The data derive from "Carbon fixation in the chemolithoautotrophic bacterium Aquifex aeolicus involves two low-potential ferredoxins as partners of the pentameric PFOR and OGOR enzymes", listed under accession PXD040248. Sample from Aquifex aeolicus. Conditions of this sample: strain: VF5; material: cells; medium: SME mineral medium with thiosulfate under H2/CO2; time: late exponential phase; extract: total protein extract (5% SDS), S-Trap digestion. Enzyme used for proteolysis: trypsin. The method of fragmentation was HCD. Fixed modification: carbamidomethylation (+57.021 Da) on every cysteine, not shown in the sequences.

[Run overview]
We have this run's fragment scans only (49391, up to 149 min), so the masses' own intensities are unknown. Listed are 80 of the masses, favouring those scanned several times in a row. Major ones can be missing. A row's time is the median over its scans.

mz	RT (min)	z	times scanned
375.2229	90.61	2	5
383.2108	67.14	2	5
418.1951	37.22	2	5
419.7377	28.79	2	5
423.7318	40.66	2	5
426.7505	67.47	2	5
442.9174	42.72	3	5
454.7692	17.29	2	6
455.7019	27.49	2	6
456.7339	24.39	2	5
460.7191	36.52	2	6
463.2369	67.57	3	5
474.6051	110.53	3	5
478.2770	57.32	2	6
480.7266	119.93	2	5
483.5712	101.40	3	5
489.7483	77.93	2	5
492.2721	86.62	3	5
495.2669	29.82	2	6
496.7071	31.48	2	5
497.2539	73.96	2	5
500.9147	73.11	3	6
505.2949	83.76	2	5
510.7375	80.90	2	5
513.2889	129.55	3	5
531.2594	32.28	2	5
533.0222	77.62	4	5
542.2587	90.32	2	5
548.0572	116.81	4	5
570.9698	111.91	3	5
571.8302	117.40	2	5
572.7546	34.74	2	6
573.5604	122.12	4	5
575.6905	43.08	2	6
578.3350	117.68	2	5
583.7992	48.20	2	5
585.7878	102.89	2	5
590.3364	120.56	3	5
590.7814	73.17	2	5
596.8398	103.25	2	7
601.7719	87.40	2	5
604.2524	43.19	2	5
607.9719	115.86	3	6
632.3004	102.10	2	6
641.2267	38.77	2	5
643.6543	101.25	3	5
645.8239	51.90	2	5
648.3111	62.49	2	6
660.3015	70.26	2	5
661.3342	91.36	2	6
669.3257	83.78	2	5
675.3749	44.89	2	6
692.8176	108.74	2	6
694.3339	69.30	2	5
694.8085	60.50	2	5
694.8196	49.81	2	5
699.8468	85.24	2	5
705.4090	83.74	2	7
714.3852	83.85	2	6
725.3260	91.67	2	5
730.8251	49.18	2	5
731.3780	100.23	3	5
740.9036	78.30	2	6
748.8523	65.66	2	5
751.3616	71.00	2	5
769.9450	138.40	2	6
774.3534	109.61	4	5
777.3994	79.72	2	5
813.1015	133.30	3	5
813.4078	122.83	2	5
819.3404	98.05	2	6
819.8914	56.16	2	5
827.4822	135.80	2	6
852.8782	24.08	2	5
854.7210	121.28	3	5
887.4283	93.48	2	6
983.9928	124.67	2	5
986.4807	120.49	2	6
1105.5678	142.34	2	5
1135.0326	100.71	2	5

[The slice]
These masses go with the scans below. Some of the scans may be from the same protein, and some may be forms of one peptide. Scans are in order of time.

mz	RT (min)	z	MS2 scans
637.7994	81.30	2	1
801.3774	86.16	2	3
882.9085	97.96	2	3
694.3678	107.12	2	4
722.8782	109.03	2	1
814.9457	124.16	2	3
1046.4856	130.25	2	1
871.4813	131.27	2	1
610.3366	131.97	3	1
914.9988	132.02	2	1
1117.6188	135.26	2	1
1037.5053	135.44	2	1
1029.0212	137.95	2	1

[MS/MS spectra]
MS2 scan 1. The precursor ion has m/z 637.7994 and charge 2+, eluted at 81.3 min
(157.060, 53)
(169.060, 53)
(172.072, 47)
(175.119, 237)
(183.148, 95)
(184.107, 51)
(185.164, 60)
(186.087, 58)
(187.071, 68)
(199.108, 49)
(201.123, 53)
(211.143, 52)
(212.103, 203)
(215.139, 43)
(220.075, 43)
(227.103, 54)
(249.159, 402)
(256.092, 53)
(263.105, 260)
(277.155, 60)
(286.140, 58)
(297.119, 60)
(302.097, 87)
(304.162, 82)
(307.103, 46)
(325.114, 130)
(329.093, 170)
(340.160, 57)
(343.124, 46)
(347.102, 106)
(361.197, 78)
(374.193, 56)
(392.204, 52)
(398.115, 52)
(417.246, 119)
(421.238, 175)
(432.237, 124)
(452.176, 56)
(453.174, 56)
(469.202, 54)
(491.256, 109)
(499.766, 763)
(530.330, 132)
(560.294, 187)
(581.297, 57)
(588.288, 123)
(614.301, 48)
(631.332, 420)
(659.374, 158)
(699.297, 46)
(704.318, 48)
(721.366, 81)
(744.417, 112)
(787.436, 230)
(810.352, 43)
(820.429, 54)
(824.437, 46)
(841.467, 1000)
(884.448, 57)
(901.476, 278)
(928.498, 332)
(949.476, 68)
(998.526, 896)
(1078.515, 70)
Shortlist:
1. EGCSPIAQAWR | firm
Peak labels:
ion	m/z
y1	175.119
y2	361.197
y3	432.237
y4	560.294
y5	631.332
y6	744.417
y7	841.467
y7^2	421.238
y8	928.498
b2	187.071
b3	347.102
y5-NH3	614.301
y7-NH3	824.437
b2-H2O	169.060
b3-H2O	329.093

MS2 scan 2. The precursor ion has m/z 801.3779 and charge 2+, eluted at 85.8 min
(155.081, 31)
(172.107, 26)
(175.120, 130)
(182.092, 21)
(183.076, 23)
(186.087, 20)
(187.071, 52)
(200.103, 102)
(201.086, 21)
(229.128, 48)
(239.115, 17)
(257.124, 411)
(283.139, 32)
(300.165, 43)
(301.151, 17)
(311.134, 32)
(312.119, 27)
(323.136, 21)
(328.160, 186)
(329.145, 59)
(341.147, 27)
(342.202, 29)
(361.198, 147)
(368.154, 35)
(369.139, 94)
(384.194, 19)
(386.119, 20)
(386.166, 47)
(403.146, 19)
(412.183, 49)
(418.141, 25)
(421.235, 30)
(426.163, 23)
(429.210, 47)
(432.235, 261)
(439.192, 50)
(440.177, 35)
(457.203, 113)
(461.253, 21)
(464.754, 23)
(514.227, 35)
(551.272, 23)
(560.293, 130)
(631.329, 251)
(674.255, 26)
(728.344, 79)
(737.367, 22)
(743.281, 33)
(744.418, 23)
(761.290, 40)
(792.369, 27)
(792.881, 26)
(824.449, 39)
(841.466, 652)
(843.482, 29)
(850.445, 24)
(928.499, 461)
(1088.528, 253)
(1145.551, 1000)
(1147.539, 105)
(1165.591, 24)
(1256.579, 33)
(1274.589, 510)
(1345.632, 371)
Relative to scan 1, the neutral mass is about 327.16 Da heavier. The peaks in common include scan 1's y2, y3, y4, y5, y6, y7, y7^2 and y8. Shifted by that mass: scan 1's b2 to 514.227 (b6 here), b3 to 674.255 (b7 here).
Shortlist:
1. GAQAEGCSPIAQAWR | firm
Peak labels:
ion	m/z
y1	175.120
y2	361.198
y3	432.235
y4	560.293
y5	631.329
y6	744.418
y7	841.466
y7^2	421.235
y8	928.499
y8^2	464.754
y9	1088.528
y10	1145.551
y11	1274.589
y12	1345.632
b3	257.124
b4	328.160
b5	457.203
b6	514.227
b7	674.255
b8	761.290
y11-H2O	1256.579
y13-H2O^2	728.344
b3-H2O	239.115
b4-NH3	311.134
b5-H2O	439.192
b5-NH3	440.177
b8-H2O	743.281
a3	229.128
a4	300.165
a5	429.210
parent-H2O^2	792.369
int. AQ-CO	172.107
int. AE-H2O	183.076
int. EG	187.071
int. AQ	200.103
int. AE	201.086
int. QAE	329.145
int. QAEG	386.166
int. AEGC	418.141

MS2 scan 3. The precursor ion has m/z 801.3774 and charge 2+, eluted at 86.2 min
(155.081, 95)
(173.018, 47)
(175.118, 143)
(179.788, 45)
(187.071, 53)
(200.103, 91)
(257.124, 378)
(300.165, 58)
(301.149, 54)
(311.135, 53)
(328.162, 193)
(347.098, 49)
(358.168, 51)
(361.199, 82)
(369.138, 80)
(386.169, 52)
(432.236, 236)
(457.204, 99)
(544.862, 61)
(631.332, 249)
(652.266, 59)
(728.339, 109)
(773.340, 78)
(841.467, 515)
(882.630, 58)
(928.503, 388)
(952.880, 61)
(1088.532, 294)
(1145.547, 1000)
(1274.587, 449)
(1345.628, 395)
Same precursor as scan 2 and at about the same time. Recurring here: scan 2's y3, y5, y7, y8, y9, y10, y11 and y12.
Shortlist:
1. GAQAEGCSPIAQAWR | firm
Peak labels:
ion	m/z
y1	175.118
y2	361.199
y3	432.236
y5	631.332
y7	841.467
y8	928.503
y9	1088.532
y10	1145.547
y11	1274.587
y12	1345.628
b3	257.124
b4	328.162
b5	457.204
y13-H2O^2	728.339
b4-NH3	311.135
a4	300.165
int. EG	187.071
int. AQ	200.103
int. QAEG	386.169

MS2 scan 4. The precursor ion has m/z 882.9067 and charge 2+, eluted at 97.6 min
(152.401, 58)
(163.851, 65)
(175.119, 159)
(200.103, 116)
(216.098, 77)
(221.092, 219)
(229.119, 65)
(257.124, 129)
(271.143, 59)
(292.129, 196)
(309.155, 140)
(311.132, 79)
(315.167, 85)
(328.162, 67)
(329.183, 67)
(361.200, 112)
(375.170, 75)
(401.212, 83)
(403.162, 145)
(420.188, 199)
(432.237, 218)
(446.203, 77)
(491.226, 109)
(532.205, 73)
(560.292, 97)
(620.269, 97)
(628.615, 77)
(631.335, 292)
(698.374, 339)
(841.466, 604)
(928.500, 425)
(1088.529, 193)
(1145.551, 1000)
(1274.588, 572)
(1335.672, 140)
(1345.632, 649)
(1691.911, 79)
Relative to scan 2, this peptide measures about 163.06 Da heavier. The peaks in common include that scan's y4, y5, y7, y8, y9, y10, y11 and y12. Moved by the same mass: that scan's b3 to 420.188 (b4 here), b4 to 491.226 (b5 here), b5 to 620.269 (b6 here).
Shortlist:
1. YGAQAEGCSPIAQAWR | firm
Peak labels:
ion	m/z
y1	175.119
y2	361.200
y3	432.237
y4	560.292
y5	631.335
y7	841.466
y8	928.500
y9	1088.529
y10	1145.551
y11	1274.588
y12	1345.632
b2	221.092
b3	292.129
b4	420.188
b5	491.226
b6	620.269
b4-NH3	403.162
int. AQ	200.103
int. GAQ	257.124
int. GAQA	328.162

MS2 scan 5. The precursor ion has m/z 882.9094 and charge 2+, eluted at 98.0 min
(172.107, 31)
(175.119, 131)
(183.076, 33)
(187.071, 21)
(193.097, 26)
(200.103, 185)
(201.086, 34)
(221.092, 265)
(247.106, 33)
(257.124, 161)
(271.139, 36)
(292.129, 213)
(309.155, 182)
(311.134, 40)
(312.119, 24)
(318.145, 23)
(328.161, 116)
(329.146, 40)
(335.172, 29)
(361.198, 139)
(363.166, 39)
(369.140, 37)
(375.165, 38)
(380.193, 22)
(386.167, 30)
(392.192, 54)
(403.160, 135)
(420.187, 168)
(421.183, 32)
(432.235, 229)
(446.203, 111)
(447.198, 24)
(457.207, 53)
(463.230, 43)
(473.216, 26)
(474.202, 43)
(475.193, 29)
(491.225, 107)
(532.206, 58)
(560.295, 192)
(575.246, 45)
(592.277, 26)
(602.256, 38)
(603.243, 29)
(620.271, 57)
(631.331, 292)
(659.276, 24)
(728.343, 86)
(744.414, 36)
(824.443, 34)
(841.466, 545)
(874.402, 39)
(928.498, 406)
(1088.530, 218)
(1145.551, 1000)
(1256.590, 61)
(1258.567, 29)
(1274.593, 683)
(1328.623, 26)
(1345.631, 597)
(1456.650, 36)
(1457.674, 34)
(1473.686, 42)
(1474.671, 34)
Same precursor as scan 4 and at about the same time. Recurring here: scan 4's y4, y5, y7, y8, y9, y10, y11 and y12.
Shortlist:
1. YGAQAEGCSPIAQAWR | firm
Peak labels:
ion	m/z
y1	175.119
y2	361.198
y3	432.235
y4	560.295
y5	631.331
y6	744.414
y7	841.466
y8	928.498
y9	1088.530
y10	1145.551
y11	1274.593
y12	1345.631
y13	1473.686
b2	221.092
b3	292.129
b4	420.187
b5	491.225
b6	620.271
y7-NH3	824.443
y11-H2O	1256.590
y13-NH3	1456.650
y13-H2O^2	728.343
b4-NH3	403.160
b5-H2O	473.216
b5-NH3	474.202
b6-H2O	602.256
b6-NH3	603.243
b7-H2O	659.276
a2	193.097
a4	392.192
a5	463.230
parent-NH3^2	874.402
int. AQ-CO	172.107
int. AE-H2O	183.076
int. EG	187.071
int. AQ	200.103
int. AE	201.086
int. GAQ	257.124
int. AQA	271.139
int. QAE-H2O	311.134
int. GAQA	328.161
int. QAE	329.146
int. QAEG	386.167

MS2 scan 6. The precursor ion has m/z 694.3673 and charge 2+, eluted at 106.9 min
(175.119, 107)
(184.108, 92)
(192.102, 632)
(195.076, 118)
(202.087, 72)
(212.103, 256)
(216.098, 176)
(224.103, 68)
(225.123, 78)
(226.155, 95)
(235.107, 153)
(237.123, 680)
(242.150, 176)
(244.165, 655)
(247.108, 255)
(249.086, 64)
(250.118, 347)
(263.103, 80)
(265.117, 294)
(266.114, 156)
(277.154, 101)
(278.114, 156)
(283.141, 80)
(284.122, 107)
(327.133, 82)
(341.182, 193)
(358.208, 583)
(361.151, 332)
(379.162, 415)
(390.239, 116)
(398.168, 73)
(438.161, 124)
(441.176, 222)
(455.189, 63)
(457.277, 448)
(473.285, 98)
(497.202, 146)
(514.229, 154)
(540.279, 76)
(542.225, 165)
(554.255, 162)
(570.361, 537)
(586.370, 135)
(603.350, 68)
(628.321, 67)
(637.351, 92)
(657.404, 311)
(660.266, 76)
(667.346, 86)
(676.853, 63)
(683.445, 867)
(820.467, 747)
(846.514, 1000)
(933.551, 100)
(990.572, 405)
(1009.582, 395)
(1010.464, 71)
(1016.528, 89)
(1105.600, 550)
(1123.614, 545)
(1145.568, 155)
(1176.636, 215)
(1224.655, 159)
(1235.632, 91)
Shortlist:
1. NPADGIYALQVAR | firm
Peak labels:
ion	m/z
y1	175.119
y4	473.285
y5	586.370
y6	657.404
y7	820.467
y8	933.551
y9	990.572
y10	1105.600
y11	1176.636
y12^2	637.351
b2	212.103
b3	283.141
b4	398.168
b5	455.189
b2-NH3	195.076
b3-NH3	266.114
b5-NH3	438.161
a2	184.108
int. PAD	284.122

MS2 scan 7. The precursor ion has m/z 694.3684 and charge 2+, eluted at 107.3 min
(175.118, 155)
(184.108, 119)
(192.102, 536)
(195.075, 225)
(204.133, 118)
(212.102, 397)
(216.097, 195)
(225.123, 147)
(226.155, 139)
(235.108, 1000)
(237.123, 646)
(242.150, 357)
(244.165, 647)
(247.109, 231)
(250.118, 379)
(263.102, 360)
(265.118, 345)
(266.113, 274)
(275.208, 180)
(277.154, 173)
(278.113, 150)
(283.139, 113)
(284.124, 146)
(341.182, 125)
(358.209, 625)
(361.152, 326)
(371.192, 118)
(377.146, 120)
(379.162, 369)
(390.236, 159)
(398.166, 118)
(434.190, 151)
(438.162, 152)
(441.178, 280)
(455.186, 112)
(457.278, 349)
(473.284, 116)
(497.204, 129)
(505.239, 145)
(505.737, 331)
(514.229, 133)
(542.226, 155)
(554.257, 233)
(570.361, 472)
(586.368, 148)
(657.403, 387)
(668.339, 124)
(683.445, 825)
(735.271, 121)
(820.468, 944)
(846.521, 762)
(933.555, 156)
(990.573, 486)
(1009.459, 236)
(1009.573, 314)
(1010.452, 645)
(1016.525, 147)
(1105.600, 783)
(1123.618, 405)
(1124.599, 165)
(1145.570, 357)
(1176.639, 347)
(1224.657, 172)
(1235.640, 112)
The same precursor as scan 6 and at about the same time. Recurring here: scan 6's y4, y5, y6, y7, y8, y9, y10 and y11.
Shortlist:
1. NPADGIYALQVAR | firm
Peak labels:
ion	m/z
y1	175.118
y4	473.284
y5	586.368
y6	657.403
y7	820.468
y8	933.555
y9	990.573
y10	1105.600
y11	1176.639
b2	212.102
b3	283.139
b4	398.166
b5	455.186
b2-NH3	195.075
b3-NH3	266.113
b5-NH3	438.162
a2	184.108
int. PAD	284.124

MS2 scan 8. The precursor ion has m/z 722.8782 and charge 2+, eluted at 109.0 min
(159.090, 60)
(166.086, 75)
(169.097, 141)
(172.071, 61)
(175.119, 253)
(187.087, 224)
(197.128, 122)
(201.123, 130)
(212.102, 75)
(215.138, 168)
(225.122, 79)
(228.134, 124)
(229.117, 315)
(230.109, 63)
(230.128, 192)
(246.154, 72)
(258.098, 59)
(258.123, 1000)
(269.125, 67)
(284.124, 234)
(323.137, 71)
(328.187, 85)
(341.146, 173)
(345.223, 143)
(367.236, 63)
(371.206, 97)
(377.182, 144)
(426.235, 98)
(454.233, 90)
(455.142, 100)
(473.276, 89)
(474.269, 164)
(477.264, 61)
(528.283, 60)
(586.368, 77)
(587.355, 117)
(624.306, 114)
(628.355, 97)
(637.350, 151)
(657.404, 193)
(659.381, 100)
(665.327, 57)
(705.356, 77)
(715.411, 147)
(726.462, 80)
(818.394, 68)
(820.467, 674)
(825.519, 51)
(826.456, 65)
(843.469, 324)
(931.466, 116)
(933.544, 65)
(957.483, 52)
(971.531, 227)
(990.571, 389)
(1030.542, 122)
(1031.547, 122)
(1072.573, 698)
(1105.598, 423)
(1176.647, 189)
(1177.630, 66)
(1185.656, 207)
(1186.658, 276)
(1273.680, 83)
Relative to scan 7, this peptide measures about 57.02 Da heavier. Recurring here: scan 7's y4, y5, y6, y7, y8, y9, y10 and y11. Shifted by that mass: scan 7's b2 to 269.125 (b3 here).
Shortlist:
1. GNPADGIYALQVAR | firm
Peak labels:
ion	m/z
y1	175.119
y2	246.154
y3	345.223
y4	473.276
y5	586.368
y6	657.404
y7	820.467
y8	933.544
y9	990.571
y10	1105.598
y11	1176.647
y12	1273.680
y12^2	637.350
b2	172.071
b3	269.125
y12-H2O^2	628.355
b4-NH3	323.137
int. PAD	284.124
int. PADG	341.146

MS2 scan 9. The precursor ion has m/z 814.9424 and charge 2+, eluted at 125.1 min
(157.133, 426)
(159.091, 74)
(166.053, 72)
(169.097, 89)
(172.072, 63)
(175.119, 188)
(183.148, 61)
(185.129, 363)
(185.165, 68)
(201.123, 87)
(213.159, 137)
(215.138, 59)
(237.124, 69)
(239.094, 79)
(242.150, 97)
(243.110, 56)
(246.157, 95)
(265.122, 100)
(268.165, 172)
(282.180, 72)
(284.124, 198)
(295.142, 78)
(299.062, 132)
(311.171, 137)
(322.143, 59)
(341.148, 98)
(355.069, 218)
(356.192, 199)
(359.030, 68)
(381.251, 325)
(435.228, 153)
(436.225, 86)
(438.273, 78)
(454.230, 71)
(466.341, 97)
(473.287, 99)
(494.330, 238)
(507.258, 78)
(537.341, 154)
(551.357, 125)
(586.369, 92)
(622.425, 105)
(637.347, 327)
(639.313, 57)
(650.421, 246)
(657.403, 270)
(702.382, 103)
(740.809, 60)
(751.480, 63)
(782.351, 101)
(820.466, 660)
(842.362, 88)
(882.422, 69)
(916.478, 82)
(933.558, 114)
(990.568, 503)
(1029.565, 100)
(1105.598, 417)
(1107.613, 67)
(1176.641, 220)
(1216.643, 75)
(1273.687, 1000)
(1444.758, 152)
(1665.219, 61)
Relative to scan 8, the neutral mass is about 184.13 Da heavier. Recurring here: scan 8's y6, y7, y8, y9, y10, y11, y12 and y12^2. Moved by the same mass: scan 8's b2 to 356.192 (b4 here).
Shortlist:
1. AIGNPADGIYALQVAR | firm
Peak labels:
ion	m/z
y1	175.119
y2	246.157
y4	473.287
y5	586.369
y6	657.403
y7	820.466
y8	933.558
y9	990.568
y10	1105.598
y11	1176.641
y12	1273.687
y12^2	637.347
y14	1444.758
b2	185.129
b3	242.150
b4	356.192
b7	639.313
b6-NH3	507.258
a2	157.133
int. PA	169.097
int. GN	172.072
int. PAD	284.124
int. PADG	341.148
int. PADGI	454.230

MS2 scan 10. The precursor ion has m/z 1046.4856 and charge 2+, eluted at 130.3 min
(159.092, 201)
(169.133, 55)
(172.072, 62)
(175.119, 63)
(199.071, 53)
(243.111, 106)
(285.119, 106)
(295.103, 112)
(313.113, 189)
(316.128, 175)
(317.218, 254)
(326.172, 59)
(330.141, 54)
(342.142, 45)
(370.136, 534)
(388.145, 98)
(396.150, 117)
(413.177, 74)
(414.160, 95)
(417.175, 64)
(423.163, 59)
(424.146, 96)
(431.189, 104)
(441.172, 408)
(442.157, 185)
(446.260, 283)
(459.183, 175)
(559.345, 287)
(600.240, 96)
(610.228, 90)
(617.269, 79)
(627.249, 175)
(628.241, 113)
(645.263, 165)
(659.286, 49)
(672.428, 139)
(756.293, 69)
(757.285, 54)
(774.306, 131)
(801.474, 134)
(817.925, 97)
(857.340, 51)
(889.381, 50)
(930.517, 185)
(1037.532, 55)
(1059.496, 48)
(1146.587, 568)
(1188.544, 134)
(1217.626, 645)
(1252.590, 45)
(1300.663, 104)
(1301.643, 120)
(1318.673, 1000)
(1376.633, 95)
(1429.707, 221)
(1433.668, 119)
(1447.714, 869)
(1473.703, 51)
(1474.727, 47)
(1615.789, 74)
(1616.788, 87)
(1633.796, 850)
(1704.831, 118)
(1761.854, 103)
Shortlist:
1. ESNGAWETATDEEIIEGIK | firm
Peak labels:
ion	m/z
y3	317.218
y4	446.260
y5	559.345
y6	672.428
y7	801.474
y8	930.517
y10	1146.587
y11	1217.626
y12	1318.673
y13	1447.714
y14	1633.796
y15	1704.831
y16	1761.854
b4	388.145
b5	459.183
b6	645.263
b7	774.306
y12-H2O	1300.663
y12-NH3	1301.643
y13-H2O	1429.707
y14-H2O	1615.789
b2-H2O	199.071
b3-H2O	313.113
b4-H2O	370.136
b5-H2O	441.172
b5-NH3	442.157
b6-H2O	627.249
b6-NH3	628.241
b7-H2O	756.293
b7-NH3	757.285
b8-H2O	857.340
a5	431.189
a6	617.269
int. NG	172.072
int. NGA	243.111
int. WE	316.128
int. SNGA	330.141
int. WET	417.175
W immonium	159.092
y14-H2O M+1	1616.788

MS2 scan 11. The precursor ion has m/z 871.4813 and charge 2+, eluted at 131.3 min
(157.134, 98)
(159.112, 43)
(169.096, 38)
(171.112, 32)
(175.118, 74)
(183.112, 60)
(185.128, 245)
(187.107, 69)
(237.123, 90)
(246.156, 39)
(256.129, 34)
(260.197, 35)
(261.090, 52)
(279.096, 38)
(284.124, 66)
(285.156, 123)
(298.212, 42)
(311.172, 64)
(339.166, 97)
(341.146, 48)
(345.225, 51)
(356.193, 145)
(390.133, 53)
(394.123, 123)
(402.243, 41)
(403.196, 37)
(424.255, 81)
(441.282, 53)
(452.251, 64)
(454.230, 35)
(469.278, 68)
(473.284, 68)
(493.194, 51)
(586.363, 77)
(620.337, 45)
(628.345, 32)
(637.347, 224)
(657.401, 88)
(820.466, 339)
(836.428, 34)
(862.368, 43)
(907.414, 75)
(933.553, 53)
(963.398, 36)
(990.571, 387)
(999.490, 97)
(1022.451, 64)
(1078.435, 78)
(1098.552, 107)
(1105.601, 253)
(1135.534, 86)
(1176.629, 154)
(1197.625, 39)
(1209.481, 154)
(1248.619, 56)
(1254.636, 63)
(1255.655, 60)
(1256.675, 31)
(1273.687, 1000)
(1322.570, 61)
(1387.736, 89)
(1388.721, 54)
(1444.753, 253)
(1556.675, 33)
Compared with scan 9, the neutral mass is about 113.08 Da heavier. The peaks in common include scan 9's y7, y8, y9, y10, y11, y12, y12^2 and y14. Moved by the same mass: that scan's b2 to 298.212 (b3 here), b4 to 469.278 (b5 here).
Shortlist:
1. IAIGNPADGIYALQVAR | firm
Peak labels:
ion	m/z
y1	175.118
y2	246.156
y3	345.225
y4	473.284
y5	586.363
y6	657.401
y7	820.466
y8	933.553
y9	990.571
y10	1105.601
y11	1176.629
y12	1273.687
y12^2	637.347
y13	1387.736
y14	1444.753
b2	185.128
b3	298.212
b5	469.278
y12-NH3	1256.675
y12-H2O^2	628.345
b5-NH3	452.251
b7-NH3	620.337
a2	157.134
a5	441.282
int. PA	169.096
int. IG	171.112
int. PAD	284.124
int. IGN	285.156
int. PADG	341.146
int. AIGN	356.193
int. PADGI	454.230

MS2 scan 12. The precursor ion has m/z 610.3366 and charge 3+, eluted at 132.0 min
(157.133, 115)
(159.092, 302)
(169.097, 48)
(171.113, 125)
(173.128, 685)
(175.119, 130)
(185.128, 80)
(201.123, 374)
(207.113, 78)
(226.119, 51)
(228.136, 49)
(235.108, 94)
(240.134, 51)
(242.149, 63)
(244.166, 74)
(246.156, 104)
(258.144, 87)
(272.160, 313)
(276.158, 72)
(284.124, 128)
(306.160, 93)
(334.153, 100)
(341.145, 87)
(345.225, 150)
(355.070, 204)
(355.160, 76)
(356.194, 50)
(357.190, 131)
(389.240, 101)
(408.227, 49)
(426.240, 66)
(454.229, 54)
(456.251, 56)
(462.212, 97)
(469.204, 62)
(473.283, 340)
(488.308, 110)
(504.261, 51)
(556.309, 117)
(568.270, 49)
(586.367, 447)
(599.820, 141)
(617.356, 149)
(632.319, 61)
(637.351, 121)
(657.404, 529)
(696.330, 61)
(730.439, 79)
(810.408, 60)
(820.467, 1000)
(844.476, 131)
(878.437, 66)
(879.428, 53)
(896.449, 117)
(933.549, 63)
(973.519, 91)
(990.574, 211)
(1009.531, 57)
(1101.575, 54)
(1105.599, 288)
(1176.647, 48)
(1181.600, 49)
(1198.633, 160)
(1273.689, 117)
Against scan 11, this peptide measures about 87.04 Da heavier. Recurring here: that scan's y6, y7, y8, y9, y10, y11, y12 and y12^2. Shifted by that mass: scan 11's b2 to 272.160 (b3 here), b5 to 556.309 (b6 here).
Shortlist:
1. SIAIGNPADGIYALQVAR | firm
Peak labels:
ion	m/z
y1	175.119
y2	246.156
y3	345.225
y4	473.283
y5	586.367
y6	657.404
y7	820.467
y8	933.549
y9	990.574
y10	1105.599
y11	1176.647
y12	1273.689
y12^2	637.351
b2	201.123
b3	272.160
b6	556.309
b10	896.449
b11	1009.531
y4-NH3	456.251
b10-H2O	878.437
b10-NH3	879.428
a2	173.128
a3	244.166
int. IA-CO	157.133
int. PA	169.097
int. IA	185.128
int. YA-CO	207.113
int. QV	228.136
int. YA	235.108
int. LQ	242.149
int. PAD	284.124
int. PADG	341.145
int. AIGN	356.194
int. PADGI	454.229
Further peaks fit a co-eluting peptide: AVWFQPGAENLEVIEK [z=3] - b2 171.113, y2 276.158, b3 357.190, y3 389.240, y4 488.308, b4 504.261, b5 632.319, y6 730.439, y7 844.476, y8 973.519, y10 1101.575, y11 1198.633

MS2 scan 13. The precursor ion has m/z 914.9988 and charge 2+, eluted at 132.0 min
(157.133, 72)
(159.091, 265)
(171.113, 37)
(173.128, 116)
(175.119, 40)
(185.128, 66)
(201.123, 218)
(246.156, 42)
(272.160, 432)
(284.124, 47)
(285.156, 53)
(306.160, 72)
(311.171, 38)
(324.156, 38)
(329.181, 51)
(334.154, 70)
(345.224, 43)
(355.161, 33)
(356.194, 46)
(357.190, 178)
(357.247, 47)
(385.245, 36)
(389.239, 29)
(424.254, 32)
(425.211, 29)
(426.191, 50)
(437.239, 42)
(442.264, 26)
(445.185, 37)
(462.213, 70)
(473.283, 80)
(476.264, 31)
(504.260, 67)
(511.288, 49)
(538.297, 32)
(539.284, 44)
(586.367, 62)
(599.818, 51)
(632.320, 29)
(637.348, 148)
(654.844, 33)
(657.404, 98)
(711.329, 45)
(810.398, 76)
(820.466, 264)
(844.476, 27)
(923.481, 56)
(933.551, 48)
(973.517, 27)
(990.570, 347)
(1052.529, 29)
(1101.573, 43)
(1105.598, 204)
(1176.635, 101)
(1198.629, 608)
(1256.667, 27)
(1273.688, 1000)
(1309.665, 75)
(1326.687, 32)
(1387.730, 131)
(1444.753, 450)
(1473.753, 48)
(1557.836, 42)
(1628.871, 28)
The same neutral mass as scan 12, in a different charge state and at about the same time. The peaks in common include scan 12's y6, y7, y8, y9, y10, y11, y12 and y12^2.
Shortlist:
1. SIAIGNPADGIYALQVAR | firm
Peak labels:
ion	m/z
y1	175.119
y2	246.156
y3	345.224
y4	473.283
y5	586.367
y6	657.404
y7	820.466
y8	933.551
y9	990.570
y10	1105.598
y11	1176.635
y12	1273.688
y12^2	637.348
y13	1387.730
y14	1444.753
y15	1557.836
y16	1628.871
b2	201.123
b3	272.160
b4	385.245
b5	442.264
y12-NH3	1256.667
b5-H2O	424.254
b6-H2O	538.297
b6-NH3	539.284
a2	173.128
a4	357.247
int. IA-CO	157.133
int. IA	185.128
int. PAD	284.124
int. IGN	285.156
int. AIGN	356.194
Further peaks fit a co-eluting peptide: AVWFQPGAENLEVIEK [z=2] - b2 171.113, b3 357.190, y3 389.239, b4 504.260, b5 632.320, y7 844.476, y8 973.517, y10 1101.573, y11 1198.629, y12 1326.687, y13 1473.753

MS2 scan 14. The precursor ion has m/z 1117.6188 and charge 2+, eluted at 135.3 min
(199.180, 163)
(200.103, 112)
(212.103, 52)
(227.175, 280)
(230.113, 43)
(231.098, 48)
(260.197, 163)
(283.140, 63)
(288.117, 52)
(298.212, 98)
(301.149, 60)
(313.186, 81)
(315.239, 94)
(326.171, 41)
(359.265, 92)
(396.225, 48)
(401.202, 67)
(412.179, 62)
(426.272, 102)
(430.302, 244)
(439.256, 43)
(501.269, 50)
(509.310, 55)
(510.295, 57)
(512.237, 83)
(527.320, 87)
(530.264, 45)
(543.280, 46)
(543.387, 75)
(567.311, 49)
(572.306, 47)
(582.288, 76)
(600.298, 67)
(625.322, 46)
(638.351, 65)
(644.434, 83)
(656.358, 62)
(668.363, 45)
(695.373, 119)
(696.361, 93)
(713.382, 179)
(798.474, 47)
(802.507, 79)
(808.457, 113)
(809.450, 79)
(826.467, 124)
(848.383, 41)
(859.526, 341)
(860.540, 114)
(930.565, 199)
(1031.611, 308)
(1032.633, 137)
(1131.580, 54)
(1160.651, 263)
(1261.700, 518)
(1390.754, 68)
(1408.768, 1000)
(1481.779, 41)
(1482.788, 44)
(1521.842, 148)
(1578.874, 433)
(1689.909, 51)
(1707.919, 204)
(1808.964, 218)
Shortlist:
1. LLAQTEGIFTETAGGTTIAVLK | firm
Peak labels:
ion	m/z
y2	260.197
y3	359.265
y4	430.302
y5	543.387
y6	644.434
y8	802.507
y9	859.526
y10	930.565
y11	1031.611
y12	1160.651
y13	1261.700
y14	1408.768
y15	1521.842
y16	1578.874
y17	1707.919
y18	1808.964
b2	227.175
b3	298.212
b4	426.272
b5	527.320
b6	656.358
b7	713.382
b8	826.467
y14-H2O	1390.754
y17-H2O	1689.909
b5-H2O	509.310
b5-NH3	510.295
b6-H2O	638.351
b7-H2O	695.373
b7-NH3	696.361
b8-H2O	808.457
a2	199.180
a8	798.474
int. AQ	200.103
int. QT-H2O	212.103
int. QT	230.113
int. TE	231.098
int. AQT-H2O	283.140
int. TEG	288.117
int. AQT	301.149
int. LAQ	313.186
int. TEGI	401.202

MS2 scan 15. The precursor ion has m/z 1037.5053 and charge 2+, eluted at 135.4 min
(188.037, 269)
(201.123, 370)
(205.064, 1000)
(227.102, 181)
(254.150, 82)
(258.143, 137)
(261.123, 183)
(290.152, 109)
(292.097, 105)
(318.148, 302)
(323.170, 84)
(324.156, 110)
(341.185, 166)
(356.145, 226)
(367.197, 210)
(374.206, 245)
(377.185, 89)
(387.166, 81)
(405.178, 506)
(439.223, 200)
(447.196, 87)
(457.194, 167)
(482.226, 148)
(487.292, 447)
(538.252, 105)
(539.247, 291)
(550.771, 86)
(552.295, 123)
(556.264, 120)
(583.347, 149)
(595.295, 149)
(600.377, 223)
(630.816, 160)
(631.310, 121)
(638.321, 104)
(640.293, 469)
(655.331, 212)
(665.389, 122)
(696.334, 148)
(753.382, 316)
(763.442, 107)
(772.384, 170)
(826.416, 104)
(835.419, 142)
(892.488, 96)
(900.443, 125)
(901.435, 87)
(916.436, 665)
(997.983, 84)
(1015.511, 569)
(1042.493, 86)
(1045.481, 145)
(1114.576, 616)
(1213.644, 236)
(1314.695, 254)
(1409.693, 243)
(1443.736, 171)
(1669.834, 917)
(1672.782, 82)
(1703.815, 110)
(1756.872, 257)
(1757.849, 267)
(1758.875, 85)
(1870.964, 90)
Shortlist:
1. GM[Oxidation]ISPEETVVVYITGN[Deamidated]GYK | firm
Peak labels:
ion	m/z
y3	367.197
y4	482.226
y5	539.247
y6	640.293
y7	753.382
y8	916.436
y9	1015.511
y10	1114.576
y11	1213.644
y12	1314.695
y13	1443.736
y15	1669.834
y15^2	835.419
y16	1756.872
b2	205.064
b3	318.148
b4	405.178
y15-H2O^2	826.416
b3-CH4SO	254.150
b4-CH4SO	341.185
b4-H2O	387.166
a3	290.152
a4	377.185
int. IS	201.123
int. PE	227.102
int. PEE	356.145
int. PEET	457.194
int. PEETV	556.264
int. PEETVV	655.331

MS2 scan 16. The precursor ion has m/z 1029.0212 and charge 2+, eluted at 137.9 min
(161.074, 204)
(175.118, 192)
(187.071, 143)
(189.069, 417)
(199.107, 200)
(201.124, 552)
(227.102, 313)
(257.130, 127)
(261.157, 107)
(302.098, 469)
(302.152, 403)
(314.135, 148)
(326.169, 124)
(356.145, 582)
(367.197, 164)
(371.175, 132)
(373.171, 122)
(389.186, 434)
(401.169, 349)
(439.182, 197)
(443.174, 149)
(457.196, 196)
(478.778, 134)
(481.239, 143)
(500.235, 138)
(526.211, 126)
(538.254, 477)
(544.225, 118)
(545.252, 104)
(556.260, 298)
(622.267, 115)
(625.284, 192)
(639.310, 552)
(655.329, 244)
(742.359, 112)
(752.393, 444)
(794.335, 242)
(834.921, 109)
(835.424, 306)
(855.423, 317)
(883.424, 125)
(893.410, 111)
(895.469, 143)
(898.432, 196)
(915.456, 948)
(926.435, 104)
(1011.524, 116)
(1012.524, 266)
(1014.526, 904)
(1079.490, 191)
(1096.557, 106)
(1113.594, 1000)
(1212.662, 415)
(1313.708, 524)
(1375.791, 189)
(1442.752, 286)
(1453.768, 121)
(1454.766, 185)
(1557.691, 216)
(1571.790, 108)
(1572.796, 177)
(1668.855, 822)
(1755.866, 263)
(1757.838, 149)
Shortlist:
1. GMISPEETVVVYITGNGYK | firm
Peak labels:
ion	m/z
y3	367.197
y4	481.239
y6	639.310
y7	752.393
y8	915.456
y9	1014.526
y10	1113.594
y11	1212.662
y12	1313.708
y13	1442.752
y14	1571.790
y15	1668.855
y15^2	834.921
y16	1755.866
b2	189.069
b3	302.152
b4	389.186
y8-NH3	898.432
y10-NH3	1096.557
b4-H2O	371.175
b9-H2O	926.435
a2	161.074
int. PE-CO	199.107
int. IS	201.124
int. PE	227.102
int. SPE	314.135
int. PEE	356.145
int. SPEE	443.174
int. PEET	457.196
int. PEETV	556.260
int. PEETVV	655.329
y14 M+1	1572.796

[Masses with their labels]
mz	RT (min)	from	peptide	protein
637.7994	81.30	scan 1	EGCSPIAQAWR	thrC1
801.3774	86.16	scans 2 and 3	GAQAEGCSPIAQAWR	thrC1
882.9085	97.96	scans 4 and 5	YGAQAEGCSPIAQAWR	thrC1
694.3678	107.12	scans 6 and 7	NPADGIYALQVAR	thrC1
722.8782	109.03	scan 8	GNPADGIYALQVAR	thrC1
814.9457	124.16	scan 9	AIGNPADGIYALQVAR	thrC1
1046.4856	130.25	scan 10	ESNGAWETATDEEIIEGIK	thrC1
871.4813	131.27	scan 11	IAIGNPADGIYALQVAR	thrC1
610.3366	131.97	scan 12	SIAIGNPADGIYALQVAR	thrC1
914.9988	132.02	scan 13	SIAIGNPADGIYALQVAR	thrC1
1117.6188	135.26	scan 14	LLAQTEGIFTETAGGTTIAVLK	thrC1
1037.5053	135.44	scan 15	GM[Oxidation]ISPEETVVVYITGN[Deamidated]GYK	thrC1
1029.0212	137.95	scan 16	GMISPEETVVVYITGNGYK	thrC1

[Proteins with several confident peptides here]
- Scans 1, 2, 3, 4, 5, 6, 7, 8, 9, 10, 11, 12, 13, 14, 15 and 16: 11 peptides of Threonine synthase (thrC1, O66864). These scans cover residues 265-280, 297-355 and 361-379 of its 409 residues.